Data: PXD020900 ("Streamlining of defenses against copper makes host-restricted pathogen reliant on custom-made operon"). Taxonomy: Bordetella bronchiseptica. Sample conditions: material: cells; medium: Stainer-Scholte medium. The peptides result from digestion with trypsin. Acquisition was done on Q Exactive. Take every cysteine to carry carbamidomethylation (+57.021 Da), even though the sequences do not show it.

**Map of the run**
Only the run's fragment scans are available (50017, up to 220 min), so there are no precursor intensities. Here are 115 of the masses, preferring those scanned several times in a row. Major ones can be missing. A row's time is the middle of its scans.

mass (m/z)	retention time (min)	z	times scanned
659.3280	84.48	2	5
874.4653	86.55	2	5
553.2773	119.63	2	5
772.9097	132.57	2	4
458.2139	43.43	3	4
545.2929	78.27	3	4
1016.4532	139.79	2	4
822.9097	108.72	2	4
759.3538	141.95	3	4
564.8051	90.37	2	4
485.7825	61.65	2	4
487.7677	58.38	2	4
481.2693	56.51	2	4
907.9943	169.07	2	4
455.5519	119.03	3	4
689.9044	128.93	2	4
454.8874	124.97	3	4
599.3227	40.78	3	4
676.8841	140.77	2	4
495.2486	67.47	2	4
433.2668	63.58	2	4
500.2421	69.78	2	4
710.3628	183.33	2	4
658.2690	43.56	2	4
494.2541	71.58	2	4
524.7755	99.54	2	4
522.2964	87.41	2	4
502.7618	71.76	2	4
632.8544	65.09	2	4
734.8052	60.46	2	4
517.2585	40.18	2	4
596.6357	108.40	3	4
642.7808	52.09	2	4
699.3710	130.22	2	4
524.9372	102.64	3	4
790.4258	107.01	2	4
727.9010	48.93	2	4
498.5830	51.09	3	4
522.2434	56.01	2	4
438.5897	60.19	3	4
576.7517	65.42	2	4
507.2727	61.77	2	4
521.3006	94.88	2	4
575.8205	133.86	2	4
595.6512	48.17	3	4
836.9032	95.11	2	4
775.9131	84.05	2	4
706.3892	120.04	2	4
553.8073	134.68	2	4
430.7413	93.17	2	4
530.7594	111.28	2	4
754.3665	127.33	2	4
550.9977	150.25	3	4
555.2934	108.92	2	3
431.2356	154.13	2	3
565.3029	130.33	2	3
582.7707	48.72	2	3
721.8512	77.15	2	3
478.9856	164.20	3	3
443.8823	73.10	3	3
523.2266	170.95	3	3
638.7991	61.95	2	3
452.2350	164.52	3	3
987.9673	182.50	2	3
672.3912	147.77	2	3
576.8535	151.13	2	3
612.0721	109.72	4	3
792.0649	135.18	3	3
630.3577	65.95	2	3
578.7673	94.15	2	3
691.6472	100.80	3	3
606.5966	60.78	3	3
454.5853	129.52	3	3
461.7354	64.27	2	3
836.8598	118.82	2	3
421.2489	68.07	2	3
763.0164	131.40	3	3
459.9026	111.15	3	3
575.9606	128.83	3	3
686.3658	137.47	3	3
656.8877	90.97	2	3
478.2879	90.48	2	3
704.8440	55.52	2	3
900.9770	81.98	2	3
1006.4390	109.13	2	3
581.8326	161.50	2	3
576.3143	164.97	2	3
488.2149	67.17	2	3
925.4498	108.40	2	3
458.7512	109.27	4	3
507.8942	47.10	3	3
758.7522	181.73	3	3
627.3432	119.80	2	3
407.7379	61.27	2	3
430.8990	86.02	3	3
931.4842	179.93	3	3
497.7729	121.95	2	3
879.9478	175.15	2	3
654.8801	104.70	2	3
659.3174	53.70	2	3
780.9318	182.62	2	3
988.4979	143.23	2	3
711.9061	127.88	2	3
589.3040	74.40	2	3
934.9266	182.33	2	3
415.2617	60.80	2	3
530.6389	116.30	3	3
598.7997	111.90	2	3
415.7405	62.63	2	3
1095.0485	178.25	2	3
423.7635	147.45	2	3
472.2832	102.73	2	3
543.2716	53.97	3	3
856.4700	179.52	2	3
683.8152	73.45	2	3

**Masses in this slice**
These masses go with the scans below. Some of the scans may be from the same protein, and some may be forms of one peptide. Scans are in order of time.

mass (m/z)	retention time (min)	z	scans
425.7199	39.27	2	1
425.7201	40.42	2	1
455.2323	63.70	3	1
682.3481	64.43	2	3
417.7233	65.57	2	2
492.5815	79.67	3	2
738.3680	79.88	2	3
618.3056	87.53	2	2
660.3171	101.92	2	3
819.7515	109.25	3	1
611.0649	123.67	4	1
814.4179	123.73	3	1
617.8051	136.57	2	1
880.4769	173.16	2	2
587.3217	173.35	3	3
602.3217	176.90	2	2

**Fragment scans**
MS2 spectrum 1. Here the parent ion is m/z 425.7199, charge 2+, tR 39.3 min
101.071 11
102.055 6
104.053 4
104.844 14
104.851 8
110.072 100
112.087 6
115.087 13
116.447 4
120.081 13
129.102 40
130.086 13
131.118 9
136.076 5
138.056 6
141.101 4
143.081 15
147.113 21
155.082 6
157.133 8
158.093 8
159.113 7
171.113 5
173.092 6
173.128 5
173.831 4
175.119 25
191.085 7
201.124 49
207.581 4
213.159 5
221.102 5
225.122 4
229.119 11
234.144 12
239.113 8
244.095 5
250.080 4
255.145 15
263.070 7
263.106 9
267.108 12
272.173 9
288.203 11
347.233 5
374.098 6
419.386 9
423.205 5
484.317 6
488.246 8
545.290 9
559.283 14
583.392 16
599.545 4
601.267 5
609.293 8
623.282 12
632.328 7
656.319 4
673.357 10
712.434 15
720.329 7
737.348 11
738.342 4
Top candidate: IQDM[+15.9949]LSK
Confidence in the match: very likely
Other candidates: none in contention
From: Fumarate hydratase class I (BB4081, A0A0H3LW97)
Fragment matches:
101.071 11 Q immonium
102.055 6 ?
104.053 4 M immonium
104.844 14 ?
104.851 8 ?
110.072 100 ?
112.087 6 ?
115.087 13 ?
116.447 4 ?
120.081 13 ?
129.102 40 y1-H2O
130.086 13 y1-NH3
131.118 9 ?
136.076 5 ?
138.056 6 ?
141.101 4 ?
143.081 15 ?
147.113 21 y1
155.082 6 ?
157.133 8 ?
158.093 8 ?
159.113 7 ?
171.113 5 ?
173.092 6 ?
173.128 5 ?
173.831 4 ?
175.119 25 ?
191.085 7 ?
201.124 49 ?
207.581 4 ?
213.159 5 ?
221.102 5 ?
225.122 4 b2-NH3
229.119 11 ?
234.144 12 y2
239.113 8 ?
244.095 5 ?
250.080 4 ?
255.145 15 ?
263.070 7 ?
263.106 9 ?
267.108 12 ?
272.173 9 ?
288.203 11 ?
347.233 5 y3
374.098 6 ?
419.386 9 ?
423.205 5 ?
484.317 6 ?
488.246 8 ?
545.290 9 y5-CH4SO
559.283 14 ?
583.392 16 ?
599.545 4 ?
601.267 5 ?
609.293 8 y5
623.282 12 ?
632.328 7 ?
656.319 4 ?
673.357 10 y6-CH4SO
712.434 15 ?
720.329 7 y6-NH3
737.348 11 y6
738.342 4 ?

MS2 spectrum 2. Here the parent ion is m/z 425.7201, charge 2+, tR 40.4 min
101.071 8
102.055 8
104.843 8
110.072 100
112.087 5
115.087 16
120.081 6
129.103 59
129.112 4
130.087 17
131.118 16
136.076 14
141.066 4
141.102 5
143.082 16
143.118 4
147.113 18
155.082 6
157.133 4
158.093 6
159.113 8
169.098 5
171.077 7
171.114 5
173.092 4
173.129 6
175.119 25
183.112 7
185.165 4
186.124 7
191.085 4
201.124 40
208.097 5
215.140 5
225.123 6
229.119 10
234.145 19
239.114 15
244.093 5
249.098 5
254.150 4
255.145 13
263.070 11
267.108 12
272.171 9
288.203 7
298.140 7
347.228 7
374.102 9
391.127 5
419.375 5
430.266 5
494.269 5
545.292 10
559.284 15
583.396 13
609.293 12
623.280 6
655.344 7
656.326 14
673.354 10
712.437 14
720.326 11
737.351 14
Same precursor as scan 1. Shared peaks include that scan's y1, y2, y3, y5 and y6.
Top candidate: IQDM[+15.9949]LSK
Confidence in the match: very likely
Other candidates: none in contention
From: Fumarate hydratase class I (BB4081, A0A0H3LW97)
Fragment matches:
101.071 8 Q immonium
102.055 8 ?
104.843 8 ?
110.072 100 ?
112.087 5 ?
115.087 16 ?
120.081 6 ?
129.103 59 y1-H2O
129.112 4 ?
130.087 17 y1-NH3
131.118 16 ?
136.076 14 ?
141.066 4 ?
141.102 5 ?
143.082 16 ?
143.118 4 ?
147.113 18 y1
155.082 6 ?
157.133 4 ?
158.093 6 ?
159.113 8 ?
169.098 5 ?
171.077 7 ?
171.114 5 ?
173.092 4 ?
173.129 6 ?
175.119 25 ?
183.112 7 ?
185.165 4 ?
186.124 7 ?
191.085 4 ?
201.124 40 ?
208.097 5 ?
215.140 5 ?
225.123 6 b2-NH3
229.119 10 ?
234.145 19 y2
239.114 15 ?
244.093 5 ?
249.098 5 ?
254.150 4 ?
255.145 13 ?
263.070 11 ?
267.108 12 ?
272.171 9 ?
288.203 7 ?
298.140 7 ?
347.228 7 y3
374.102 9 ?
391.127 5 ?
419.375 5 ?
430.266 5 y4-CH4SO
494.269 5 y4
545.292 10 y5-CH4SO
559.284 15 ?
583.396 13 ?
609.293 12 y5
623.280 6 ?
655.344 7 ?
656.326 14 ?
673.354 10 y6-CH4SO
712.437 14 ?
720.326 11 y6-NH3
737.351 14 y6

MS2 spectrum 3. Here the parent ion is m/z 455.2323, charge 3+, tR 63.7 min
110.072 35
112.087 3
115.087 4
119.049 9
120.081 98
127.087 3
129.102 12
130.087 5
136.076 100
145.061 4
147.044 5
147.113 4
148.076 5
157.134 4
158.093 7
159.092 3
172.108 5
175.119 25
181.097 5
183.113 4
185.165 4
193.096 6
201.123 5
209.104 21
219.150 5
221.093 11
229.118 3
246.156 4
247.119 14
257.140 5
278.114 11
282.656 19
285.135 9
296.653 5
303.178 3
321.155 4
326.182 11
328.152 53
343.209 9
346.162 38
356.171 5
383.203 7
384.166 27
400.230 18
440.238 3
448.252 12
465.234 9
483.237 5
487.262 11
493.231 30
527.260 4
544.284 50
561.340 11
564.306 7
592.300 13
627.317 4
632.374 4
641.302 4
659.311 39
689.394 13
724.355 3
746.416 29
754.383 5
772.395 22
Top candidate: HAHFVLDGSGPAR
Confidence in the match: near certain
Other candidates: none in contention
From: Fumarate hydratase class I (BB4081, A0A0H3LW97)
Fragment matches:
110.072 35 H immonium
112.087 3 R-NH3 immonium
115.087 4 ?
119.049 9 ?
120.081 98 F immonium
127.087 3 ?
129.102 12 ?
130.087 5 ?
136.076 100 ?
145.061 4 internal-GS
147.044 5 ?
147.113 4 ?
148.076 5 ?
157.134 4 ?
158.093 7 y1-NH3
159.092 3 ?
172.108 5 y3^2+
175.119 25 y1
181.097 5 ?
183.113 4 ?
185.165 4 ?
193.096 6 ?
201.123 5 internal-LD-CO
209.104 21 b2
219.150 5 ?
221.093 11 ?
229.118 3 internal-LD
246.156 4 y2
247.119 14 b4^2+
257.140 5 internal-HF-CO
278.114 11 ?
282.656 19 ?
285.135 9 internal-HF
296.653 5 b5^2+
303.178 3 ?
321.155 4 y7-H2O^2+
326.182 11 y3-NH3
328.152 53 b3-H2O
343.209 9 y3
346.162 38 b3
356.171 5 internal-AHF
383.203 7 y4-NH3
384.166 27 ?
400.230 18 y4
440.238 3 ?
448.252 12 ?
465.234 9 a4
483.237 5 ?
487.262 11 y5
493.231 30 b4
527.260 4 y6-NH3
544.284 50 y6
561.340 11 ?
564.306 7 a5
592.300 13 b5
627.317 4 ?
632.374 4 ?
641.302 4 y7-H2O
659.311 39 y7
689.394 13 ?
724.355 3 ?
746.416 29 ?
754.383 5 y8-H2O
772.395 22 y8
Apparently also in the isolation window: YGGALSSVR (2+, m/z 455.24): b2 (221.093), b3 (278.114), y4 (448.252), y5 (561.340), y6 (632.374), y7 (689.394), y8 (746.416)

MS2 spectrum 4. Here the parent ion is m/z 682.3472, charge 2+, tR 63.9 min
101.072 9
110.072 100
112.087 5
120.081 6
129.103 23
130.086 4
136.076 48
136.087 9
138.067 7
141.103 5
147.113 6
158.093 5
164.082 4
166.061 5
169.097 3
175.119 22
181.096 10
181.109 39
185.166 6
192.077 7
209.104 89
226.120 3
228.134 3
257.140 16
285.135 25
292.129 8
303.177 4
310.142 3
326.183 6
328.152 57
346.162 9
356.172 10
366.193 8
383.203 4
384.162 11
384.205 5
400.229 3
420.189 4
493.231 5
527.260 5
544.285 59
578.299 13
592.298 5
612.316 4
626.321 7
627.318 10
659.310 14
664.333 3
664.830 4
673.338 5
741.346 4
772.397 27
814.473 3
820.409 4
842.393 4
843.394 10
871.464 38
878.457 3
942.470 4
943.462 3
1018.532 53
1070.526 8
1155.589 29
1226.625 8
Same neutral mass as scan 3, at another charge and at about the same time. The peaks in common include scan 3's b3, b4, b5, y1, y4, y6, y7 and y8.
Top candidate: HAHFVLDGSGPAR
Confidence in the match: near certain
Other candidates: none in contention
From: Fumarate hydratase class I (BB4081, A0A0H3LW97)
Fragment matches:
101.072 9 ?
110.072 100 H immonium
112.087 5 R-NH3 immonium
120.081 6 F immonium
129.103 23 ?
130.086 4 ?
136.076 48 ?
136.087 9 ?
138.067 7 ?
141.103 5 internal-PA-CO
147.113 6 ?
158.093 5 y1-NH3
164.082 4 ?
166.061 5 ?
169.097 3 internal-PA
175.119 22 y1
181.096 10 ?
181.109 39 a2
185.166 6 ?
192.077 7 ?
209.104 89 b2
226.120 3 internal-GPA
228.134 3 ?
257.140 16 internal-HF-CO
285.135 25 internal-HF
292.129 8 ?
303.177 4 ?
310.142 3 ?
326.183 6 y3-NH3
328.152 57 b3-H2O
346.162 9 b3
356.172 10 internal-AHF
366.193 8 ?
383.203 4 y4-NH3
384.162 11 ?
384.205 5 internal-HFV
400.229 3 y4
420.189 4 ?
493.231 5 b4
527.260 5 y6-NH3
544.285 59 y6
578.299 13 y11^2+
592.298 5 b5
612.316 4 ?
626.321 7 ?
627.318 10 ?
659.310 14 y7
664.333 3 ?
664.830 4 ?
673.338 5 precursor-H2O^2+
741.346 4 ?
772.397 27 y8
814.473 3 ?
820.409 4 b7
842.393 4 ?
843.394 10 ?
871.464 38 y9
878.457 3 ?
942.470 4 ?
943.462 3 ?
1018.532 53 y10
1070.526 8 ?
1155.589 29 y11
1226.625 8 y12

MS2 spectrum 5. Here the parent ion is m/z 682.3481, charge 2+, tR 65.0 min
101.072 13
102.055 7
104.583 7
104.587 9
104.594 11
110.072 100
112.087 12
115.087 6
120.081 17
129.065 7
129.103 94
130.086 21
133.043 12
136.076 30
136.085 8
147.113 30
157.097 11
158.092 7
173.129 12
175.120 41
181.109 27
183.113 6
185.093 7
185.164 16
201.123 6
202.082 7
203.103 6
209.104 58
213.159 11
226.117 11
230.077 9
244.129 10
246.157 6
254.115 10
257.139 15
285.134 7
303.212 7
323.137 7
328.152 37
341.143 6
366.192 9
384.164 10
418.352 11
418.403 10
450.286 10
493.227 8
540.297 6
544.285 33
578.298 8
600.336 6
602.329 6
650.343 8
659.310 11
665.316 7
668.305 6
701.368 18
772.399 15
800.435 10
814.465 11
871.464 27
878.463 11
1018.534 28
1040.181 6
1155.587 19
Same precursor as scan 4. Shared peaks include scan 4's y1, y6, y7, y8, y9, y10, y11 and y11^2+.
Top candidate: HAHFVLDGSGPAR
Confidence in the match: near certain
Other candidates: none in contention
From: Fumarate hydratase class I (BB4081, A0A0H3LW97)
Fragment matches:
101.072 13 ?
102.055 7 ?
104.583 7 ?
104.587 9 ?
104.594 11 ?
110.072 100 H immonium
112.087 12 R-NH3 immonium
115.087 6 ?
120.081 17 F immonium
129.065 7 ?
129.103 94 ?
130.086 21 ?
133.043 12 ?
136.076 30 ?
136.085 8 ?
147.113 30 ?
157.097 11 ?
158.092 7 y1-NH3
173.129 12 ?
175.120 41 y1
181.109 27 a2
183.113 6 ?
185.093 7 ?
185.164 16 internal-VL-CO
201.123 6 ?
202.082 7 internal-GSG
203.103 6 ?
209.104 58 b2
213.159 11 internal-VL
226.117 11 internal-GPA
230.077 9 ?
244.129 10 ?
246.157 6 y2
254.115 10 ?
257.139 15 internal-HF-CO
285.134 7 internal-HF
303.212 7 ?
323.137 7 ?
328.152 37 b3-H2O
341.143 6 ?
366.192 9 ?
384.164 10 ?
418.352 11 ?
418.403 10 ?
450.286 10 ?
493.227 8 b4
540.297 6 ?
544.285 33 y6
578.298 8 y11^2+
600.336 6 ?
602.329 6 ?
650.343 8 ?
659.310 11 y7
665.316 7 ?
668.305 6 ?
701.368 18 ?
772.399 15 y8
800.435 10 ?
814.465 11 ?
871.464 27 y9
878.463 11 ?
1018.534 28 y10
1040.181 6 ?
1155.587 19 y11

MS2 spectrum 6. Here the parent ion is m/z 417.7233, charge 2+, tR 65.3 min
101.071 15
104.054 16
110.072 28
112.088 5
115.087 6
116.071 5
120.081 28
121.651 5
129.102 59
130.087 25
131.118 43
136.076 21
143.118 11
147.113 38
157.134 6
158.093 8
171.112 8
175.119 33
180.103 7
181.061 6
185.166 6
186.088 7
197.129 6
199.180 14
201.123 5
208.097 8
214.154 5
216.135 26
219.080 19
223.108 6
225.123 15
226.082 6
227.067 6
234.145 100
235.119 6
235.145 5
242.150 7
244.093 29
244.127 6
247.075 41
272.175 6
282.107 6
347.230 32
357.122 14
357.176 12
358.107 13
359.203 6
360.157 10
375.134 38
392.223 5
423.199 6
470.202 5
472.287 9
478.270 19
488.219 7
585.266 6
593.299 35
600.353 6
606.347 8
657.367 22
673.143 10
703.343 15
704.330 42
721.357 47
Relative to scan 1, the neutral mass is about 15.99 Da lighter. Shared peaks include scan 1's y1, y2 and y3. Shifted by that mass: that scan's y5 to 593.299, y6 to 721.357.
Top candidate: IQDMLSK
Confidence in the match: near certain
Other candidates: none in contention
From: Fumarate hydratase class I (BB4081, A0A0H3LW97)
Fragment matches:
101.071 15 Q immonium
104.054 16 M immonium
110.072 28 ?
112.088 5 ?
115.087 6 ?
116.071 5 ?
120.081 28 ?
121.651 5 ?
129.102 59 y1-H2O
130.087 25 y1-NH3
131.118 43 ?
136.076 21 ?
143.118 11 ?
147.113 38 y1
157.134 6 ?
158.093 8 ?
171.112 8 ?
175.119 33 ?
180.103 7 ?
181.061 6 ?
185.166 6 ?
186.088 7 ?
197.129 6 ?
199.180 14 ?
201.123 5 internal-LS
208.097 8 ?
214.154 5 a2
216.135 26 y2-H2O
219.080 19 internal-DM-CO
223.108 6 ?
225.123 15 b2-NH3
226.082 6 ?
227.067 6 ?
234.145 100 y2
235.119 6 ?
235.145 5 ?
242.150 7 b2
244.093 29 internal-QD
244.127 6 ?
247.075 41 internal-DM
272.175 6 ?
282.107 6 ?
347.230 32 y3
357.122 14 ?
357.176 12 b3
358.107 13 ?
359.203 6 ?
360.157 10 internal-DML
375.134 38 internal-QDM
392.223 5 ?
423.199 6 ?
470.202 5 b4-H2O
472.287 9 ?
478.270 19 y4
488.219 7 b4
585.266 6 ?
593.299 35 y5
600.353 6 ?
606.347 8 ?
657.367 22 ?
673.143 10 ?
703.343 15 y6-H2O
704.330 42 y6-NH3
721.357 47 y6

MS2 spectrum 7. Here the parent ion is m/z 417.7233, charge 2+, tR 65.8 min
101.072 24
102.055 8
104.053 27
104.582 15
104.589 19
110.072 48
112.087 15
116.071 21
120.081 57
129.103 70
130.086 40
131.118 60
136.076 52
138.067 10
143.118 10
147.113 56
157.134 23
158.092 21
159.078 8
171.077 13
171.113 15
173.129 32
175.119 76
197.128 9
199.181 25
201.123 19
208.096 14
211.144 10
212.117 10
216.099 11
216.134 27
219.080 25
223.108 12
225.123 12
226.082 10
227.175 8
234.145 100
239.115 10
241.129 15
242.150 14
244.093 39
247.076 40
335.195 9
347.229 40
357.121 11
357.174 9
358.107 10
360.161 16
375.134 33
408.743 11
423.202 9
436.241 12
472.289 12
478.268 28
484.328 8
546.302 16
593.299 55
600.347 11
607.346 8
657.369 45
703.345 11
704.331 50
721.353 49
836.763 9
The same precursor as scan 6. The peaks in common include that scan's b2, b3, y1, y2, y3, y4, y5 and y6.
Top candidate: IQDMLSK
Confidence in the match: near certain
Other candidates: none in contention
From: Fumarate hydratase class I (BB4081, A0A0H3LW97)
Fragment matches:
101.072 24 Q immonium
102.055 8 ?
104.053 27 M immonium
104.582 15 ?
104.589 19 ?
110.072 48 ?
112.087 15 ?
116.071 21 ?
120.081 57 ?
129.103 70 y1-H2O
130.086 40 y1-NH3
131.118 60 ?
136.076 52 ?
138.067 10 ?
143.118 10 ?
147.113 56 y1
157.134 23 ?
158.092 21 ?
159.078 8 ?
171.077 13 ?
171.113 15 ?
173.129 32 ?
175.119 76 ?
197.128 9 ?
199.181 25 ?
201.123 19 ?
208.096 14 ?
211.144 10 ?
212.117 10 ?
216.099 11 ?
216.134 27 y2-H2O
219.080 25 ?
223.108 12 ?
225.123 12 b2-NH3
226.082 10 ?
227.175 8 ?
234.145 100 y2
239.115 10 ?
241.129 15 ?
242.150 14 b2
244.093 39 ?
247.076 40 ?
335.195 9 ?
347.229 40 y3
357.121 11 ?
357.174 9 b3
358.107 10 ?
360.161 16 internal-DML
375.134 33 internal-QDM
408.743 11 ?
423.202 9 ?
436.241 12 ?
472.289 12 ?
478.268 28 y4
484.328 8 ?
546.302 16 ?
593.299 55 y5
600.347 11 ?
607.346 8 ?
657.369 45 ?
703.345 11 y6-H2O
704.331 50 y6-NH3
721.353 49 y6
836.763 9 ?

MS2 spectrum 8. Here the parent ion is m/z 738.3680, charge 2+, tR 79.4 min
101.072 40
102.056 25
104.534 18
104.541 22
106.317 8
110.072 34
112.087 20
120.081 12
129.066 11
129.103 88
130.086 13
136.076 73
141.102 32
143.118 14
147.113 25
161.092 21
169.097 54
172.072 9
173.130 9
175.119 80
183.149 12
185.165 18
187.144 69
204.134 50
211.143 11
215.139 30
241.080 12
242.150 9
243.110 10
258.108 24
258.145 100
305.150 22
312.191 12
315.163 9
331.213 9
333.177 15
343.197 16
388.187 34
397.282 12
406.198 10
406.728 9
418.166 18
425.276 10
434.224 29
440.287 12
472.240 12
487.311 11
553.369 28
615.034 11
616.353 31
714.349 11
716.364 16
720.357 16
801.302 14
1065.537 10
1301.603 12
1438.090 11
Top candidate: TLQELCDEGVRR
Confidence in the match: near certain
Other candidates: none in contention
From: Fumarate hydratase class I (BB4081, A0A0H3LW97)
Fragment matches:
101.072 40 Q immonium
102.056 25 E immonium
104.534 18 ?
104.541 22 ?
106.317 8 ?
110.072 34 ?
112.087 20 R-NH3 immonium
120.081 12 ?
129.066 11 ?
129.103 88 ?
130.086 13 ?
136.076 73 ?
141.102 32 ?
143.118 14 ?
147.113 25 ?
161.092 21 ?
169.097 54 ?
172.072 9 ?
173.130 9 ?
175.119 80 y1
183.149 12 ?
185.165 18 ?
187.144 69 a2
204.134 50 ?
211.143 11 ?
215.139 30 b2
241.080 12 ?
242.150 9 ?
243.110 10 ?
258.108 24 ?
258.145 100 ?
305.150 22 ?
312.191 12 ?
315.163 9 ?
331.213 9 ?
333.177 15 ?
343.197 16 b3
388.187 34 ?
397.282 12 ?
406.198 10 ?
406.728 9 ?
418.166 18 ?
425.276 10 ?
434.224 29 ?
440.287 12 ?
472.240 12 b4
487.311 11 y4
553.369 28 ?
615.034 11 ?
616.353 31 y5
714.349 11 y6-NH3
716.364 16 ?
720.357 16 ?
801.302 14 ?
1065.537 10 ?
1301.603 12 b11
1438.090 11 ?

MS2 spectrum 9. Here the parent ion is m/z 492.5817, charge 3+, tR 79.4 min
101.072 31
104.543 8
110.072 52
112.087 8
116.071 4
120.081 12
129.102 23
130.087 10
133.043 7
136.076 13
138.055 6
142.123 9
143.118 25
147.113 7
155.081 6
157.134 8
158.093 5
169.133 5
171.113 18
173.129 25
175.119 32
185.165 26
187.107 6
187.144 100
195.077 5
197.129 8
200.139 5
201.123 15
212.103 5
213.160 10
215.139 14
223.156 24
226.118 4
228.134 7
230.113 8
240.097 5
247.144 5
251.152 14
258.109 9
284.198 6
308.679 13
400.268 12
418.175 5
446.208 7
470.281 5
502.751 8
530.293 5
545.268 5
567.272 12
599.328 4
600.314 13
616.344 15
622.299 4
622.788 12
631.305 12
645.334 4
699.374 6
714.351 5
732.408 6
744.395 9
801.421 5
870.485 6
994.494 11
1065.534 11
Top candidate: TLQELCDEGVRR
Confidence in the match: near certain
Other candidates: none in contention
From: Fumarate hydratase class I (BB4081, A0A0H3LW97)
Fragment matches:
101.072 31 Q immonium
104.543 8 ?
110.072 52 ?
112.087 8 R-NH3 immonium
116.071 4 ?
120.081 12 ?
129.102 23 ?
130.087 10 ?
133.043 7 C(cam) immonium
136.076 13 ?
138.055 6 ?
142.123 9 ?
143.118 25 ?
147.113 7 ?
155.081 6 ?
157.134 8 ?
158.093 5 y1-NH3
169.133 5 ?
171.113 18 ?
173.129 25 ?
175.119 32 y1
185.165 26 ?
187.107 6 ?
187.144 100 a2
195.077 5 ?
197.129 8 b2-H2O
200.139 5 ?
201.123 15 ?
212.103 5 ?
213.160 10 ?
215.139 14 b2
223.156 24 ?
226.118 4 ?
228.134 7 ?
230.113 8 ?
240.097 5 ?
247.144 5 ?
251.152 14 ?
258.109 9 ?
284.198 6 ?
308.679 13 y5^2+
400.268 12 ?
418.175 5 ?
446.208 7 y7^2+
470.281 5 y4-NH3
502.751 8 y8^2+
530.293 5 ?
545.268 5 ?
567.272 12 y9^2+
599.328 4 y5-NH3
600.314 13 ?
616.344 15 ?
622.299 4 y10-H2O^2+
622.788 12 y10-NH3^2+
631.305 12 y10^2+
645.334 4 ?
699.374 6 ?
714.351 5 y6-NH3
732.408 6 ?
744.395 9 ?
801.421 5 ?
870.485 6 ?
994.494 11 ?
1065.534 11 ?

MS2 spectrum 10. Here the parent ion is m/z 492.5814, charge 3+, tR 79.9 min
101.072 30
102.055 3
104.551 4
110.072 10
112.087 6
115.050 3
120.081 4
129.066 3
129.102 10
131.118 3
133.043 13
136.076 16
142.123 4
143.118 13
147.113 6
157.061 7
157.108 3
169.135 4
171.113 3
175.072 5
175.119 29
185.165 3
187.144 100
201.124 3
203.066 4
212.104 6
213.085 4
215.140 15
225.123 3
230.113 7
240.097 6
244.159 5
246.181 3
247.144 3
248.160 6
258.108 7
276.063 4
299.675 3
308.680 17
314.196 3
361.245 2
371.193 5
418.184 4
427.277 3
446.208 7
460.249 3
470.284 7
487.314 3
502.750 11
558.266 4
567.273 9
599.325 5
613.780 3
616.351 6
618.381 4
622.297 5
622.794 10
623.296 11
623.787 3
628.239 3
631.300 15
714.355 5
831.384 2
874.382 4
The same precursor as scan 9. Shared peaks include that scan's b2, y1, y5^2+, y7^2+, y8^2+, y9^2+ and y10^2+.
Top candidate: TLQELCDEGVRR
Confidence in the match: near certain
Other candidates: none in contention
From: Fumarate hydratase class I (BB4081, A0A0H3LW97)
Fragment matches:
101.072 30 Q immonium
102.055 3 E immonium
104.551 4 ?
110.072 10 ?
112.087 6 R-NH3 immonium
115.050 3 ?
120.081 4 ?
129.066 3 ?
129.102 10 ?
131.118 3 ?
133.043 13 C(cam) immonium
136.076 16 ?
142.123 4 ?
143.118 13 ?
147.113 6 ?
157.061 7 ?
157.108 3 y1-H2O
169.135 4 ?
171.113 3 ?
175.072 5 ?
175.119 29 y1
185.165 3 ?
187.144 100 a2
201.124 3 ?
203.066 4 ?
212.104 6 ?
213.085 4 ?
215.140 15 b2
225.123 3 ?
230.113 7 internal-QE-CO
240.097 6 internal-QE-H2O
244.159 5 y4^2+
246.181 3 ?
247.144 3 ?
248.160 6 ?
258.108 7 internal-QE
276.063 4 internal-CD
299.675 3 y5-H2O^2+
308.680 17 y5^2+
314.196 3 y2-NH3
361.245 2 ?
371.193 5 internal-LQE
418.184 4 ?
427.277 3 ?
446.208 7 y7^2+
460.249 3 ?
470.284 7 y4-NH3
487.314 3 y4
502.750 11 y8^2+
558.266 4 y9-H2O^2+
567.273 9 y9^2+
599.325 5 y5-NH3
613.780 3 ?
616.351 6 y5
618.381 4 ?
622.297 5 y10-H2O^2+
622.794 10 y10-NH3^2+
623.296 11 y10-NH3^2+ isotope
623.787 3 ?
628.239 3 ?
631.300 15 y10^2+
714.355 5 y6-NH3
831.384 2 ?
874.382 4 y7-NH3

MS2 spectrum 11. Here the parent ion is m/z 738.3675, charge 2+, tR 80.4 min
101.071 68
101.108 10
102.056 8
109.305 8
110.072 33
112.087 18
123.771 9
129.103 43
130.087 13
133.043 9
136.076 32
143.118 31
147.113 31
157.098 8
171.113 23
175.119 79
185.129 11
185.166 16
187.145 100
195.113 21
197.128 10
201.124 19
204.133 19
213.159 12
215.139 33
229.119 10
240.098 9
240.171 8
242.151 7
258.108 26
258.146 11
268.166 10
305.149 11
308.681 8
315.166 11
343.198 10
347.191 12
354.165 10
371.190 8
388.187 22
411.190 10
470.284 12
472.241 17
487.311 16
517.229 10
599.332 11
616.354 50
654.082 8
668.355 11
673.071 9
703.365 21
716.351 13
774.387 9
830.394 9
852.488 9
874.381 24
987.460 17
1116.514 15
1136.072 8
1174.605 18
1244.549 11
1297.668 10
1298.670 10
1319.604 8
Same precursor as scan 8. The peaks in common include that scan's b2, b3, b4, y1, y4 and y5.
Top candidate: TLQELCDEGVRR
Confidence in the match: near certain
Other candidates: none in contention
From: Fumarate hydratase class I (BB4081, A0A0H3LW97)
Fragment matches:
101.071 68 Q immonium
101.108 10 ?
102.056 8 E immonium
109.305 8 ?
110.072 33 ?
112.087 18 R-NH3 immonium
123.771 9 ?
129.103 43 ?
130.087 13 ?
133.043 9 C(cam) immonium
136.076 32 ?
143.118 31 ?
147.113 31 ?
157.098 8 ?
171.113 23 ?
175.119 79 y1
185.129 11 ?
185.166 16 ?
187.145 100 a2
195.113 21 ?
197.128 10 b2-H2O
201.124 19 ?
204.133 19 ?
213.159 12 ?
215.139 33 b2
229.119 10 ?
240.098 9 ?
240.171 8 ?
242.151 7 ?
258.108 26 ?
258.146 11 ?
268.166 10 ?
305.149 11 ?
308.681 8 ?
315.166 11 ?
343.198 10 b3
347.191 12 ?
354.165 10 ?
371.190 8 internal-LQE
388.187 22 ?
411.190 10 ?
470.284 12 y4-NH3
472.241 17 b4
487.311 16 y4
517.229 10 ?
599.332 11 y5-NH3
616.354 50 y5
654.082 8 ?
668.355 11 ?
673.071 9 ?
703.365 21 ?
716.351 13 ?
774.387 9 ?
830.394 9 ?
852.488 9 ?
874.381 24 y7-NH3
987.460 17 ?
1116.514 15 y9-NH3
1136.072 8 ?
1174.605 18 ?
1244.549 11 ?
1297.668 10 ?
1298.670 10 ?
1319.604 8 ?

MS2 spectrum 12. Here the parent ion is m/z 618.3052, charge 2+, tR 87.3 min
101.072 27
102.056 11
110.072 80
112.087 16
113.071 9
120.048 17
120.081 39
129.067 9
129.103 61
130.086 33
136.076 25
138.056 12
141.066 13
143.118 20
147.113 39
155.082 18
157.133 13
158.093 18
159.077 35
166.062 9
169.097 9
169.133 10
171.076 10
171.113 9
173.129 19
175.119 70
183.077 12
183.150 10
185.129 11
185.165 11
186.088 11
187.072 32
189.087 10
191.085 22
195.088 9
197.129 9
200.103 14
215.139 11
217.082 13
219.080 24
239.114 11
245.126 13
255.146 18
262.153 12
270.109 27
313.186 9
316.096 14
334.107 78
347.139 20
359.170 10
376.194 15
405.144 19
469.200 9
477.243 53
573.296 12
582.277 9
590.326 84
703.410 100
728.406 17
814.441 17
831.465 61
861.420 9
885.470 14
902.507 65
Top candidate: DAM[+15.9949]AQILTNSR
Confidence in the match: near certain
Other candidates: none in contention
From: Fumarate hydratase class I (BB4081, A0A0H3LW97)
Fragment matches:
101.072 27 Q immonium
102.056 11 ?
110.072 80 ?
112.087 16 R-NH3 immonium
113.071 9 ?
120.048 17 ?
120.081 39 ?
129.067 9 ?
129.103 61 ?
130.086 33 ?
136.076 25 ?
138.056 12 ?
141.066 13 ?
143.118 20 ?
147.113 39 ?
155.082 18 ?
157.133 13 ?
158.093 18 y1-NH3
159.077 35 a2
166.062 9 ?
169.097 9 ?
169.133 10 ?
171.076 10 ?
171.113 9 ?
173.129 19 ?
175.119 70 y1
183.077 12 ?
183.150 10 ?
185.129 11 ?
185.165 11 ?
186.088 11 ?
187.072 32 b2
189.087 10 ?
191.085 22 internal-AM[+15.9949]-CO
195.088 9 ?
197.129 9 internal-LT-H2O
200.103 14 internal-AQ
215.139 11 internal-LT
217.082 13 ?
219.080 24 internal-AM[+15.9949]
239.114 11 ?
245.126 13 y2-NH3
255.146 18 ?
262.153 12 y2
270.109 27 b3-CH4SO
313.186 9 internal-AQI
316.096 14 b3-H2O
334.107 78 b3
347.139 20 internal-M[+15.9949]AQ
359.170 10 y3-NH3
376.194 15 y3
405.144 19 b4
469.200 9 ?
477.243 53 y4
573.296 12 y5-NH3
582.277 9 ?
590.326 84 y5
703.410 100 y6
728.406 17 ?
814.441 17 y7-NH3
831.465 61 y7
861.420 9 ?
885.470 14 ?
902.507 65 y8

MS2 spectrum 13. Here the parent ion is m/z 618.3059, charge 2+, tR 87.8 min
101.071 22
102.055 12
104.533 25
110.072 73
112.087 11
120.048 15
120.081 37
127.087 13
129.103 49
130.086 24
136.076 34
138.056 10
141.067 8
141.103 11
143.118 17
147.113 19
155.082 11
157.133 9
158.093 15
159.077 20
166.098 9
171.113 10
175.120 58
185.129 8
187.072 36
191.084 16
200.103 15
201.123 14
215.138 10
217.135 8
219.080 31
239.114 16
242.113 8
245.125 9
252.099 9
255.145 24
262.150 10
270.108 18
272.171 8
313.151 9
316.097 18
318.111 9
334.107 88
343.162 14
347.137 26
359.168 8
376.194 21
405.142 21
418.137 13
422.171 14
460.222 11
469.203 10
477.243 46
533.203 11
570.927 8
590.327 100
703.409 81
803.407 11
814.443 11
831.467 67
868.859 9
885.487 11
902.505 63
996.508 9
The same precursor as scan 12. Shared peaks include that scan's y1, y2, y3, y4, y5, y6, y7 and y8.
Top candidate: DAM[+15.9949]AQILTNSR
Confidence in the match: near certain
Other candidates: none in contention
From: Fumarate hydratase class I (BB4081, A0A0H3LW97)
Fragment matches:
101.071 22 Q immonium
102.055 12 ?
104.533 25 ?
110.072 73 ?
112.087 11 R-NH3 immonium
120.048 15 ?
120.081 37 ?
127.087 13 ?
129.103 49 ?
130.086 24 ?
136.076 34 ?
138.056 10 ?
141.067 8 ?
141.103 11 ?
143.118 17 ?
147.113 19 ?
155.082 11 ?
157.133 9 ?
158.093 15 y1-NH3
159.077 20 a2
166.098 9 ?
171.113 10 ?
175.120 58 y1
185.129 8 ?
187.072 36 b2
191.084 16 internal-AM[+15.9949]-CO
200.103 15 internal-AQ
201.123 14 ?
215.138 10 internal-LT
217.135 8 ?
219.080 31 internal-AM[+15.9949]
239.114 16 ?
242.113 8 ?
245.125 9 y2-NH3
252.099 9 ?
255.145 24 ?
262.150 10 y2
270.108 18 b3-CH4SO
272.171 8 ?
313.151 9 ?
316.097 18 b3-H2O
318.111 9 ?
334.107 88 b3
343.162 14 ?
347.137 26 internal-M[+15.9949]AQ
359.168 8 y3-NH3
376.194 21 y3
405.142 21 b4
418.137 13 ?
422.171 14 ?
460.222 11 y4-NH3
469.203 10 b5-CH4SO
477.243 46 y4
533.203 11 b5
570.927 8 ?
590.327 100 y5
703.409 81 y6
803.407 11 ?
814.443 11 y7-NH3
831.467 67 y7
868.859 9 ?
885.487 11 y8-NH3
902.505 63 y8
996.508 9 ?

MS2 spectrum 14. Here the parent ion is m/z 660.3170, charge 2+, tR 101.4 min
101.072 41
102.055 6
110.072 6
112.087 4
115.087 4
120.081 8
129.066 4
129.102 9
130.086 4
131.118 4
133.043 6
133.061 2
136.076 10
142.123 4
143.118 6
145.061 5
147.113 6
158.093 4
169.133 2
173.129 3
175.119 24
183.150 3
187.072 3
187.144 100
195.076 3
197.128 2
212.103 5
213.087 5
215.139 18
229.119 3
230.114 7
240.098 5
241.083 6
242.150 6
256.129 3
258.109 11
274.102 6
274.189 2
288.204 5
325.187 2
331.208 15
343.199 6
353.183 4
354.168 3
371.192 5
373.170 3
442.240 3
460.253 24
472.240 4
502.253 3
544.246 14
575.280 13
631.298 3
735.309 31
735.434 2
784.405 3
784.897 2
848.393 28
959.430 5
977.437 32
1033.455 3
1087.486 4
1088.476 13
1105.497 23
Compared with scan 11, the neutral mass is about 156.10 Da lighter. The peaks in common include that scan's b2, b3, b4 and y1. Shifted by that mass: scan 11's y4 to 331.208 (y3 here), y5 to 460.253 (y4 here).
Top candidate: TLQELCDEGVR
Confidence in the match: near certain
Other candidates: none in contention
From: Fumarate hydratase class I (BB4081, A0A0H3LW97)
Fragment matches:
101.072 41 Q immonium
102.055 6 E immonium
110.072 6 ?
112.087 4 R-NH3 immonium
115.087 4 ?
120.081 8 ?
129.066 4 ?
129.102 9 ?
130.086 4 ?
131.118 4 ?
133.043 6 C(cam) immonium
133.061 2 ?
136.076 10 ?
142.123 4 ?
143.118 6 ?
145.061 5 ?
147.113 6 ?
158.093 4 y1-NH3
169.133 2 ?
173.129 3 ?
175.119 24 y1
183.150 3 ?
187.072 3 internal-EG
187.144 100 a2
195.076 3 ?
197.128 2 b2-H2O
212.103 5 ?
213.087 5 ?
215.139 18 b2
229.119 3 ?
230.114 7 internal-QE-CO
240.098 5 internal-QE-H2O
241.083 6 ?
242.150 6 internal-LQ
256.129 3 ?
258.109 11 internal-QE
274.102 6 ?
274.189 2 y2
288.204 5 ?
325.187 2 b3-H2O
331.208 15 y3
343.199 6 b3
353.183 4 internal-LQE-H2O
354.168 3 ?
371.192 5 internal-LQE
373.170 3 ?
442.240 3 y4-H2O
460.253 24 y4
472.240 4 b4
502.253 3 ?
544.246 14 y9-H2O^2+
575.280 13 y5
631.298 3 ?
735.309 31 y6
735.434 2 ?
784.405 3 ?
784.897 2 ?
848.393 28 y7
959.430 5 y8-H2O
977.437 32 y8
1033.455 3 ?
1087.486 4 y9-H2O
1088.476 13 y9-NH3
1105.497 23 y9

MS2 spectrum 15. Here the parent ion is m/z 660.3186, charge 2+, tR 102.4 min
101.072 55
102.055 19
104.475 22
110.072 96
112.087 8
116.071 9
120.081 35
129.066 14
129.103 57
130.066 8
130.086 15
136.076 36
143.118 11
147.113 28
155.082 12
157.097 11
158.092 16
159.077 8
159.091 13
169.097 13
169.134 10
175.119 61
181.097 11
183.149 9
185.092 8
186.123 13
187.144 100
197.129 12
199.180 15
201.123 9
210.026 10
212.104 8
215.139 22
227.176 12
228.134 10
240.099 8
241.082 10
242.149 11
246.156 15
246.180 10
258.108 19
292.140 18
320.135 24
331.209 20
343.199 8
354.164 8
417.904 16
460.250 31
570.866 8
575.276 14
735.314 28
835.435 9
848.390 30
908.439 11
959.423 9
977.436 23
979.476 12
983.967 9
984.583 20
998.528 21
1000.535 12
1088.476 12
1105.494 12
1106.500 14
Same precursor as scan 14. Shared peaks include scan 14's y1, y3, y4, y5, y6, y7, y8 and y9.
Top candidate: TLQELCDEGVR
Confidence in the match: near certain
Other candidates: none in contention
From: Fumarate hydratase class I (BB4081, A0A0H3LW97)
Fragment matches:
101.072 55 Q immonium
102.055 19 E immonium
104.475 22 ?
110.072 96 ?
112.087 8 R-NH3 immonium
116.071 9 ?
120.081 35 ?
129.066 14 ?
129.103 57 ?
130.066 8 ?
130.086 15 ?
136.076 36 ?
143.118 11 ?
147.113 28 ?
155.082 12 ?
157.097 11 ?
158.092 16 y1-NH3
159.077 8 ?
159.091 13 ?
169.097 13 ?
169.134 10 ?
175.119 61 y1
181.097 11 ?
183.149 9 ?
185.092 8 ?
186.123 13 ?
187.144 100 a2
197.129 12 b2-H2O
199.180 15 ?
201.123 9 ?
210.026 10 ?
212.104 8 ?
215.139 22 b2
227.176 12 ?
228.134 10 ?
240.099 8 ?
241.082 10 ?
242.149 11 ?
246.156 15 ?
246.180 10 ?
258.108 19 ?
292.140 18 ?
320.135 24 ?
331.209 20 y3
343.199 8 b3
354.164 8 ?
417.904 16 ?
460.250 31 y4
570.866 8 ?
575.276 14 y5
735.314 28 y6
835.435 9 ?
848.390 30 y7
908.439 11 ?
959.423 9 y8-H2O
977.436 23 y8
979.476 12 ?
983.967 9 ?
984.583 20 ?
998.528 21 ?
1000.535 12 ?
1088.476 12 y9-NH3
1105.494 12 y9
1106.500 14 y9 isotope

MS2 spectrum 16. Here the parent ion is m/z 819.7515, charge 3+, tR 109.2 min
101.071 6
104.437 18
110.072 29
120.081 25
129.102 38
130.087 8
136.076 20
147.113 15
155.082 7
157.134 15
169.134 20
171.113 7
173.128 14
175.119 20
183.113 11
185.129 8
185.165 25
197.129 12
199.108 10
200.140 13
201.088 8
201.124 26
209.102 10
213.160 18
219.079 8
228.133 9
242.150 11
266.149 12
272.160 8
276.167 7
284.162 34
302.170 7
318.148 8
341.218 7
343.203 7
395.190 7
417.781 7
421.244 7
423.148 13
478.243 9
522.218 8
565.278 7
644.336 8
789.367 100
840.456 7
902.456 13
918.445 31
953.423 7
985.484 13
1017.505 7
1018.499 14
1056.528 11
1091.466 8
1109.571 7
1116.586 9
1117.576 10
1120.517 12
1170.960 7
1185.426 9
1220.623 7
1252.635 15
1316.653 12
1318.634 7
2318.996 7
Top candidate: ISTFPTHAASKPVAM[+15.9949]IPNCAATR
Confidence in the match: very likely
Other candidates: none in contention
From: Fumarate hydratase class I (BB4081, A0A0H3LW97)
Fragment matches:
101.071 6 ?
104.437 18 ?
110.072 29 H immonium
120.081 25 F immonium
129.102 38 ?
130.087 8 ?
136.076 20 ?
147.113 15 ?
155.082 7 ?
157.134 15 ?
169.134 20 ?
171.113 7 ?
173.128 14 a2
175.119 20 y1
183.113 11 b2-H2O
185.129 8 ?
185.165 25 ?
197.129 12 ?
199.108 10 ?
200.140 13 ?
201.088 8 ?
201.124 26 b2
209.102 10 ?
213.160 18 ?
219.079 8 ?
228.133 9 ?
242.150 11 ?
266.149 12 ?
272.160 8 ?
276.167 7 y2
284.162 34 b3-H2O
302.170 7 b3
318.148 8 internal-VAM[+15.9949]
341.218 7 ?
343.203 7 ?
395.190 7 y7^2+
417.781 7 ?
421.244 7 ?
423.148 13 ?
478.243 9 internal-PTHAA
522.218 8 ?
565.278 7 internal-PTHAAS
644.336 8 ?
789.367 100 y7
840.456 7 ?
902.456 13 y8
918.445 31 ?
953.423 7 ?
985.484 13 y9-CH4SO
1017.505 7 ?
1018.499 14 ?
1056.528 11 y10-CH4SO
1091.466 8 ?
1109.571 7 ?
1116.586 9 ?
1117.576 10 ?
1120.517 12 y10
1170.960 7 ?
1185.426 9 ?
1220.623 7 b12-H2O
1252.635 15 ?
1316.653 12 y12
1318.634 7 ?
2318.996 7 ?

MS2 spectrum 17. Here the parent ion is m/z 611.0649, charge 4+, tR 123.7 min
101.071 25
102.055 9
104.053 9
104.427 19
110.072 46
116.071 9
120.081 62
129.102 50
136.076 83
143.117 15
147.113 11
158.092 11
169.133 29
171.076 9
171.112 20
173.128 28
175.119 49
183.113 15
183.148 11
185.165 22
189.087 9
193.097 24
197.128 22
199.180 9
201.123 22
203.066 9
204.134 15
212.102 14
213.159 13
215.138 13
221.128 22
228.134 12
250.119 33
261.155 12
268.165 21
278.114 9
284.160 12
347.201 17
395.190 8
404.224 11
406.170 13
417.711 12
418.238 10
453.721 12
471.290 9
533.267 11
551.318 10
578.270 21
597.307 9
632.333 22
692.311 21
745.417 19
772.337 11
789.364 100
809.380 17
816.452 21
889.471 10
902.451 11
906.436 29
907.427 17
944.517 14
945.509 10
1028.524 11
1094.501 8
Against scan 16, this peptide measures about 16.00 Da lighter. The peaks in common include scan 16's b2, y1, y7, y7^2+ and y8.
Top candidate: ISTFPTHAASKPVAMIPNCAATR
Confidence in the match: very likely
Other candidates: none in contention
From: Fumarate hydratase class I (BB4081, A0A0H3LW97)
Fragment matches:
101.071 25 ?
102.055 9 ?
104.053 9 M immonium
104.427 19 ?
110.072 46 H immonium
116.071 9 ?
120.081 62 F immonium
129.102 50 ?
136.076 83 ?
143.117 15 ?
147.113 11 ?
158.092 11 y1-NH3
169.133 29 ?
171.076 9 ?
171.112 20 ?
173.128 28 a2
175.119 49 y1
183.113 15 b2-H2O
183.148 11 ?
185.165 22 ?
189.087 9 ?
193.097 24 ?
197.128 22 ?
199.180 9 ?
201.123 22 b2
203.066 9 ?
204.134 15 ?
212.102 14 ?
213.159 13 ?
215.138 13 ?
221.128 22 ?
228.134 12 ?
250.119 33 ?
261.155 12 ?
268.165 21 internal-PVA
278.114 9 ?
284.160 12 b3-H2O
347.201 17 y3
395.190 8 y7^2+
404.224 11 ?
406.170 13 ?
417.711 12 ?
418.238 10 y4
453.721 12 ?
471.290 9 ?
533.267 11 ?
551.318 10 ?
578.270 21 y5
597.307 9 ?
632.333 22 ?
692.311 21 y6
745.417 19 ?
772.337 11 y7-NH3
789.364 100 y7
809.380 17 ?
816.452 21 ?
889.471 10 ?
902.451 11 y8
906.436 29 ?
907.427 17 ?
944.517 14 ?
945.509 10 ?
1028.524 11 ?
1094.501 8 ?

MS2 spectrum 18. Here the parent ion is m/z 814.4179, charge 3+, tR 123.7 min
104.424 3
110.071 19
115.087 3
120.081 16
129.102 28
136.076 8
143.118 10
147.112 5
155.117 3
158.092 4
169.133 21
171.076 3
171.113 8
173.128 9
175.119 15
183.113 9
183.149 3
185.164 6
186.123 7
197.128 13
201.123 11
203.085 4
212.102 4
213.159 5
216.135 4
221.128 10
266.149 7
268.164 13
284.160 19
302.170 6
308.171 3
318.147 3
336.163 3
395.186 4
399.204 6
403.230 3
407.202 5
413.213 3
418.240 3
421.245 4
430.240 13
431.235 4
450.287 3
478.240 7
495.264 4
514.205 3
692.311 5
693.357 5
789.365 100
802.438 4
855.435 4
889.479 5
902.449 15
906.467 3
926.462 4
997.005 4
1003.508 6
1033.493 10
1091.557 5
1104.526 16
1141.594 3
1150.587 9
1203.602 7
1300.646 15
Same neutral mass as scan 17, in a different charge state and at about the same time. The peaks in common include that scan's b2, y1, y4, y6, y7, y7^2+ and y8.
Top candidate: ISTFPTHAASKPVAMIPNCAATR
Confidence in the match: near certain
Other candidates: none in contention
From: Fumarate hydratase class I (BB4081, A0A0H3LW97)
Fragment matches:
104.424 3 ?
110.071 19 H immonium
115.087 3 ?
120.081 16 F immonium
129.102 28 ?
136.076 8 ?
143.118 10 internal-VA-CO
147.112 5 ?
155.117 3 ?
158.092 4 y1-NH3
169.133 21 internal-PV-CO
171.076 3 ?
171.113 8 internal-VA
173.128 9 a2
175.119 15 y1
183.113 9 b2-H2O
183.149 3 ?
185.164 6 ?
186.123 7 ?
197.128 13 internal-PV
201.123 11 b2
203.085 4 internal-AM
212.102 4 internal-PN
213.159 5 ?
216.135 4 internal-SK
221.128 10 ?
266.149 7 ?
268.164 13 internal-PVA
284.160 19 b3-H2O
302.170 6 b3
308.171 3 ?
318.147 3 ?
336.163 3 internal-PTH
395.186 4 y7^2+
399.204 6 internal-PVAM
403.230 3 ?
407.202 5 internal-PTHA
413.213 3 ?
418.240 3 y4
421.245 4 ?
430.240 13 ?
431.235 4 ?
450.287 3 ?
478.240 7 internal-PTHAA
495.264 4 ?
514.205 3 internal-PNCAA
692.311 5 y6
693.357 5 ?
789.365 100 y7
802.438 4 ?
855.435 4 b8
889.479 5 ?
902.449 15 y8
906.467 3 ?
926.462 4 b9
997.005 4 y19^2+
1003.508 6 b19-H2O^2+
1033.493 10 y9
1091.557 5 ?
1104.526 16 y10
1141.594 3 b11
1150.587 9 ?
1203.602 7 y11
1300.646 15 y12

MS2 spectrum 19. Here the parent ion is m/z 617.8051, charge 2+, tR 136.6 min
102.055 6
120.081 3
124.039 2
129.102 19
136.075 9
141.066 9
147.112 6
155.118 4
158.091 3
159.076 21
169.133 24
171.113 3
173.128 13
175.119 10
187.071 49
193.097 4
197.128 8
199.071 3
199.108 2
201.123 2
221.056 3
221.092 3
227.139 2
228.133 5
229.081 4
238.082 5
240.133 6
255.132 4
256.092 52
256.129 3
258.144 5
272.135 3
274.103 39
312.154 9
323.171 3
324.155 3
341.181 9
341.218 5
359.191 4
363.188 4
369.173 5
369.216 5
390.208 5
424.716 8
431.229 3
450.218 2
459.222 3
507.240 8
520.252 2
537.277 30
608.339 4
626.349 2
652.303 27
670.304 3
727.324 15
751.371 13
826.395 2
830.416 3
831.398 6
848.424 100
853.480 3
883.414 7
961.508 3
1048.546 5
Top candidate: GESLPVDFTNR
Confidence in the match: near certain
Other candidates: none in contention
From: Fumarate hydratase class I (BB4081, A0A0H3LW97)
Fragment matches:
102.055 6 E immonium
120.081 3 F immonium
124.039 2 ?
129.102 19 ?
136.075 9 ?
141.066 9 ?
147.112 6 ?
155.118 4 ?
158.091 3 y1-NH3
159.076 21 a2
169.133 24 internal-PV-CO
171.113 3 ?
173.128 13 internal-SL-CO
175.119 10 y1
187.071 49 b2
193.097 4 ?
197.128 8 internal-PV
199.071 3 ?
199.108 2 ?
201.123 2 internal-SL
221.056 3 ?
221.092 3 ?
227.139 2 ?
228.133 5 ?
229.081 4 ?
238.082 5 ?
240.133 6 ?
255.132 4 ?
256.092 52 b3-H2O
256.129 3 ?
258.144 5 ?
272.135 3 y2-NH3
274.103 39 b3
312.154 9 internal-PVD
323.171 3 ?
324.155 3 ?
341.181 9 ?
341.218 5 ?
359.191 4 ?
363.188 4 ?
369.173 5 b4-H2O
369.216 5 ?
390.208 5 y3
424.716 8 y7^2+
431.229 3 ?
450.218 2 ?
459.222 3 internal-PVDF
507.240 8 ?
520.252 2 y4-NH3
537.277 30 y4
608.339 4 ?
626.349 2 ?
652.303 27 y5
670.304 3 ?
727.324 15 ?
751.371 13 y6
826.395 2 ?
830.416 3 y7-H2O
831.398 6 y7-NH3
848.424 100 y7
853.480 3 ?
883.414 7 ?
961.508 3 y8
1048.546 5 y9
Apparently also in the isolation window: EKPTGIINLGVGYGSSEK (3+, m/z 616.99): y1 (147.112), b2 (258.144), y3 (363.188), y4 (450.218), y5 (507.240), b6 (626.349), y6 (670.304), y7 (727.324), y8 (826.395), b8 (853.480), y9 (883.414)

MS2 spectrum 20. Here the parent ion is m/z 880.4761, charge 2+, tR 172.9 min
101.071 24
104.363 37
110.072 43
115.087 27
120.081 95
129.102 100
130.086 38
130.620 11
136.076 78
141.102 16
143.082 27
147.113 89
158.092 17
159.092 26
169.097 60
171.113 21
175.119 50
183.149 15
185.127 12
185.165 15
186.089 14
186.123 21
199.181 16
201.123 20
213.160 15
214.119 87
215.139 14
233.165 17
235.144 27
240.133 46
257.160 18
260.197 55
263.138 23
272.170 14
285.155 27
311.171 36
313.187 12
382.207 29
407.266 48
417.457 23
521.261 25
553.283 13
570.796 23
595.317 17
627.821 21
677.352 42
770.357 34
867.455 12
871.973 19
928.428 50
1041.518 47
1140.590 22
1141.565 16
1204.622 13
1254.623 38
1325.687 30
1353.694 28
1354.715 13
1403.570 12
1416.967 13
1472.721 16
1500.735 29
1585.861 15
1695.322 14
Top candidate: RPLCQDTGIVNVFLK
Confidence in the match: near certain
Other candidates: none in contention
From: Fumarate hydratase class I (BB4081, A0A0H3LW97)
Fragment matches:
101.071 24 Q immonium
104.363 37 ?
110.072 43 ?
115.087 27 ?
120.081 95 F immonium
129.102 100 y1-H2O
130.086 38 y1-NH3
130.620 11 ?
136.076 78 ?
141.102 16 ?
143.082 27 ?
147.113 89 y1
158.092 17 ?
159.092 26 ?
169.097 60 ?
171.113 21 ?
175.119 50 ?
183.149 15 ?
185.127 12 ?
185.165 15 ?
186.089 14 ?
186.123 21 ?
199.181 16 ?
201.123 20 ?
213.160 15 ?
214.119 87 ?
215.139 14 ?
233.165 17 ?
235.144 27 ?
240.133 46 ?
257.160 18 ?
260.197 55 y2
263.138 23 ?
272.170 14 ?
285.155 27 ?
311.171 36 ?
313.187 12 internal-VNV
382.207 29 ?
407.266 48 y3
417.457 23 ?
521.261 25 b9^2+
553.283 13 ?
570.796 23 b10^2+
595.317 17 ?
627.821 21 b11^2+
677.352 42 b12^2+
770.357 34 b6
867.455 12 ?
871.973 19 precursor-NH3^2+
928.428 50 b8
1041.518 47 b9
1140.590 22 b10
1141.565 16 ?
1204.622 13 ?
1254.623 38 b11
1325.687 30 ?
1353.694 28 b12
1354.715 13 ?
1403.570 12 ?
1416.967 13 ?
1472.721 16 ?
1500.735 29 ?
1585.861 15 y14-H2O
1695.322 14 ?

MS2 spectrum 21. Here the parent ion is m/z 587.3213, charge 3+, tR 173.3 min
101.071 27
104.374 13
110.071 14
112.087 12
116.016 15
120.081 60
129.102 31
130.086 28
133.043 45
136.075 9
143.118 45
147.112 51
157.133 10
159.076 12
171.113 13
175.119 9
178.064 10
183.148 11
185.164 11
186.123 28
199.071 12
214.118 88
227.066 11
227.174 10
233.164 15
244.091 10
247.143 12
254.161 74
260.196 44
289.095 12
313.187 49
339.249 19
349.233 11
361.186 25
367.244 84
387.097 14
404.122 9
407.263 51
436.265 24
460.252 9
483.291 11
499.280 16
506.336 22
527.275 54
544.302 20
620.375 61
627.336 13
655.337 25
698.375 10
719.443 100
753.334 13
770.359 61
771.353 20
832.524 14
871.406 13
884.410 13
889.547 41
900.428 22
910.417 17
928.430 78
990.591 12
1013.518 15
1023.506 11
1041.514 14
Same neutral mass as scan 20, in a different charge state and at about the same time. Recurring here: scan 20's b6, b8, b9, y1, y2 and y3.
Top candidate: RPLCQDTGIVNVFLK
Confidence in the match: near certain
Other candidates: none in contention
From: Fumarate hydratase class I (BB4081, A0A0H3LW97)
Fragment matches:
101.071 27 Q immonium
104.374 13 ?
110.071 14 ?
112.087 12 R-NH3 immonium
116.016 15 ?
120.081 60 F immonium
129.102 31 y1-H2O
130.086 28 y1-NH3
133.043 45 C(cam) immonium
136.075 9 ?
143.118 45 internal-GI-CO
147.112 51 y1
157.133 10 ?
159.076 12 internal-TG
171.113 13 internal-GI
175.119 9 b3-H2O^2+
178.064 10 ?
183.148 11 ?
185.164 11 ?
186.123 28 internal-VN-CO
199.071 12 ?
214.118 88 internal-VN
227.066 11 ?
227.174 10 ?
233.164 15 ?
244.091 10 internal-QD
247.143 12 internal-VF
254.161 74 b2
260.196 44 y2
289.095 12 internal-CQ
313.187 49 internal-VNV
339.249 19 a3
349.233 11 b3-H2O
361.186 25 internal-NVF
367.244 84 b3
387.097 14 ?
404.122 9 internal-CQD
407.263 51 y3
436.265 24 ?
460.252 9 internal-VNVF
483.291 11 ?
499.280 16 a4
506.336 22 y4
527.275 54 b4
544.302 20 ?
620.375 61 y5
627.336 13 a5
655.337 25 b5
698.375 10 ?
719.443 100 y6
753.334 13 b6-NH3
770.359 61 b6
771.353 20 ?
832.524 14 y7
871.406 13 b7
884.410 13 ?
889.547 41 y8
900.428 22 a8
910.417 17 b8-H2O
928.430 78 b8
990.591 12 y9
1013.518 15 a9
1023.506 11 b9-H2O
1041.514 14 b9

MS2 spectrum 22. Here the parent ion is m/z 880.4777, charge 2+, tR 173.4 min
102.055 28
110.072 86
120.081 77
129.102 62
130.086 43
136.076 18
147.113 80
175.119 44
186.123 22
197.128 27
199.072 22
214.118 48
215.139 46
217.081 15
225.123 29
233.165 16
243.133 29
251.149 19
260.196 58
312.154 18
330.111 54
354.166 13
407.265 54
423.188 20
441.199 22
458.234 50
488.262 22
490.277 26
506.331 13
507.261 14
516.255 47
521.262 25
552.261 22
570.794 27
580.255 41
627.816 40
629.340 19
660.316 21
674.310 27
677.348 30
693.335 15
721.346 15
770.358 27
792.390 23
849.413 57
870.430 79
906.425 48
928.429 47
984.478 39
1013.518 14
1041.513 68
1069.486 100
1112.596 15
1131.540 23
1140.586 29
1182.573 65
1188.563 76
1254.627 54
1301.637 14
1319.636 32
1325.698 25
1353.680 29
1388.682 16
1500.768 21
Same neutral mass as scan 21, at another charge and at about the same time. Recurring here: scan 21's b6, b8, b9, y1, y2, y3 and y4.
Top candidate: RPLCQDTGIVNVFLK
Confidence in the match: near certain
Other candidates: none in contention
From: Fumarate hydratase class I (BB4081, A0A0H3LW97)
Fragment matches:
102.055 28 ?
110.072 86 ?
120.081 77 F immonium
129.102 62 y1-H2O
130.086 43 y1-NH3
136.076 18 ?
147.113 80 y1
175.119 44 ?
186.123 22 ?
197.128 27 ?
199.072 22 ?
214.118 48 ?
215.139 46 ?
217.081 15 ?
225.123 29 ?
233.165 16 ?
243.133 29 ?
251.149 19 ?
260.196 58 y2
312.154 18 ?
330.111 54 ?
354.166 13 ?
407.265 54 y3
423.188 20 ?
441.199 22 ?
458.234 50 ?
488.262 22 ?
490.277 26 ?
506.331 13 y4
507.261 14 ?
516.255 47 ?
521.262 25 b9^2+
552.261 22 ?
570.794 27 b10^2+
580.255 41 ?
627.816 40 b11^2+
629.340 19 ?
660.316 21 ?
674.310 27 ?
677.348 30 b12^2+
693.335 15 ?
721.346 15 ?
770.358 27 b6
792.390 23 ?
849.413 57 ?
870.430 79 ?
906.425 48 ?
928.429 47 b8
984.478 39 ?
1013.518 14 a9
1041.513 68 b9
1069.486 100 ?
1112.596 15 ?
1131.540 23 ?
1140.586 29 b10
1182.573 65 ?
1188.563 76 ?
1254.627 54 b11
1301.637 14 ?
1319.636 32 ?
1325.698 25 a12
1353.680 29 b12
1388.682 16 ?
1500.768 21 b13

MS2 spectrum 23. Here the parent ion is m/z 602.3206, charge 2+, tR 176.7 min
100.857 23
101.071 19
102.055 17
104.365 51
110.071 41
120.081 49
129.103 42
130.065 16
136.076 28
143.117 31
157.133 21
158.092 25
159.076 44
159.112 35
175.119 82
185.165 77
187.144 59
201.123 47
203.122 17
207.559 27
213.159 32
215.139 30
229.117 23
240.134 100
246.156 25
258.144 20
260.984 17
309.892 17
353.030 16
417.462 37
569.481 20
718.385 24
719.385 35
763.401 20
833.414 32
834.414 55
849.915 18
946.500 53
Top candidate: ASVLDDPLFAR
Confidence in the match: near certain
Other candidates: none in contention
From: Fumarate hydratase class I (BB4081, A0A0H3LW97)
Fragment matches:
100.857 23 ?
101.071 19 ?
102.055 17 ?
104.365 51 ?
110.071 41 ?
120.081 49 F immonium
129.103 42 ?
130.065 16 ?
136.076 28 ?
143.117 31 ?
157.133 21 ?
158.092 25 y1-NH3
159.076 44 b2
159.112 35 ?
175.119 82 y1
185.165 77 ?
187.144 59 ?
201.123 47 ?
203.122 17 ?
207.559 27 ?
213.159 32 ?
215.139 30 ?
229.117 23 ?
240.134 100 b3-H2O
246.156 25 y2
258.144 20 b3
260.984 17 ?
309.892 17 ?
353.030 16 ?
417.462 37 ?
569.481 20 ?
718.385 24 y6
719.385 35 ?
763.401 20 ?
833.414 32 y7
834.414 55 ?
849.915 18 ?
946.500 53 y8

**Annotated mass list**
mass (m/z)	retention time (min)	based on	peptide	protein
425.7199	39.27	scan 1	IQDM[+15.9949]LSK	Fumarate hydratase class I (A0A0H3LW97)
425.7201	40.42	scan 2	IQDM[+15.9949]LSK	Fumarate hydratase class I (A0A0H3LW97)
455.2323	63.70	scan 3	HAHFVLDGSGPAR	Fumarate hydratase class I (A0A0H3LW97)
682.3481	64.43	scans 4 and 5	HAHFVLDGSGPAR	Fumarate hydratase class I (A0A0H3LW97)
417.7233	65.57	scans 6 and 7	IQDMLSK	Fumarate hydratase class I (A0A0H3LW97)
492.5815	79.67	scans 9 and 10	TLQELCDEGVRR	Fumarate hydratase class I (A0A0H3LW97)
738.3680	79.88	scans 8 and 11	TLQELCDEGVRR	Fumarate hydratase class I (A0A0H3LW97)
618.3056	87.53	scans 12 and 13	DAM[+15.9949]AQILTNSR	Fumarate hydratase class I (A0A0H3LW97)
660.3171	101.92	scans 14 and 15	TLQELCDEGVR	Fumarate hydratase class I (A0A0H3LW97)
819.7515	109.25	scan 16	ISTFPTHAASKPVAM[+15.9949]IPNCAATR	Fumarate hydratase class I (A0A0H3LW97)
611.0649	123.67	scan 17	ISTFPTHAASKPVAMIPNCAATR	Fumarate hydratase class I (A0A0H3LW97)
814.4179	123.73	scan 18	ISTFPTHAASKPVAMIPNCAATR	Fumarate hydratase class I (A0A0H3LW97)
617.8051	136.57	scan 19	GESLPVDFTNR	Fumarate hydratase class I (A0A0H3LW97)
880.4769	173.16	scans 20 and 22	RPLCQDTGIVNVFLK	Fumarate hydratase class I (A0A0H3LW97)
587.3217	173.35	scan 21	RPLCQDTGIVNVFLK	Fumarate hydratase class I (A0A0H3LW97)
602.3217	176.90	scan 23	ASVLDDPLFAR	Fumarate hydratase class I (A0A0H3LW97)

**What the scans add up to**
- Scans 1, 2, 3, 4, 5, 6, 7, 8, 9, 10, 11, 12, 13, 14, 15, 16, 17, 18, 19, 20, 21, 22 and 23: 9 peptides of Fumarate hydratase class I (BB4081, A0A0H3LW97). These scans cover residues 47-57, 64-78, 90-101, 112-122, 259-294 and 354-371 of its 507 residues.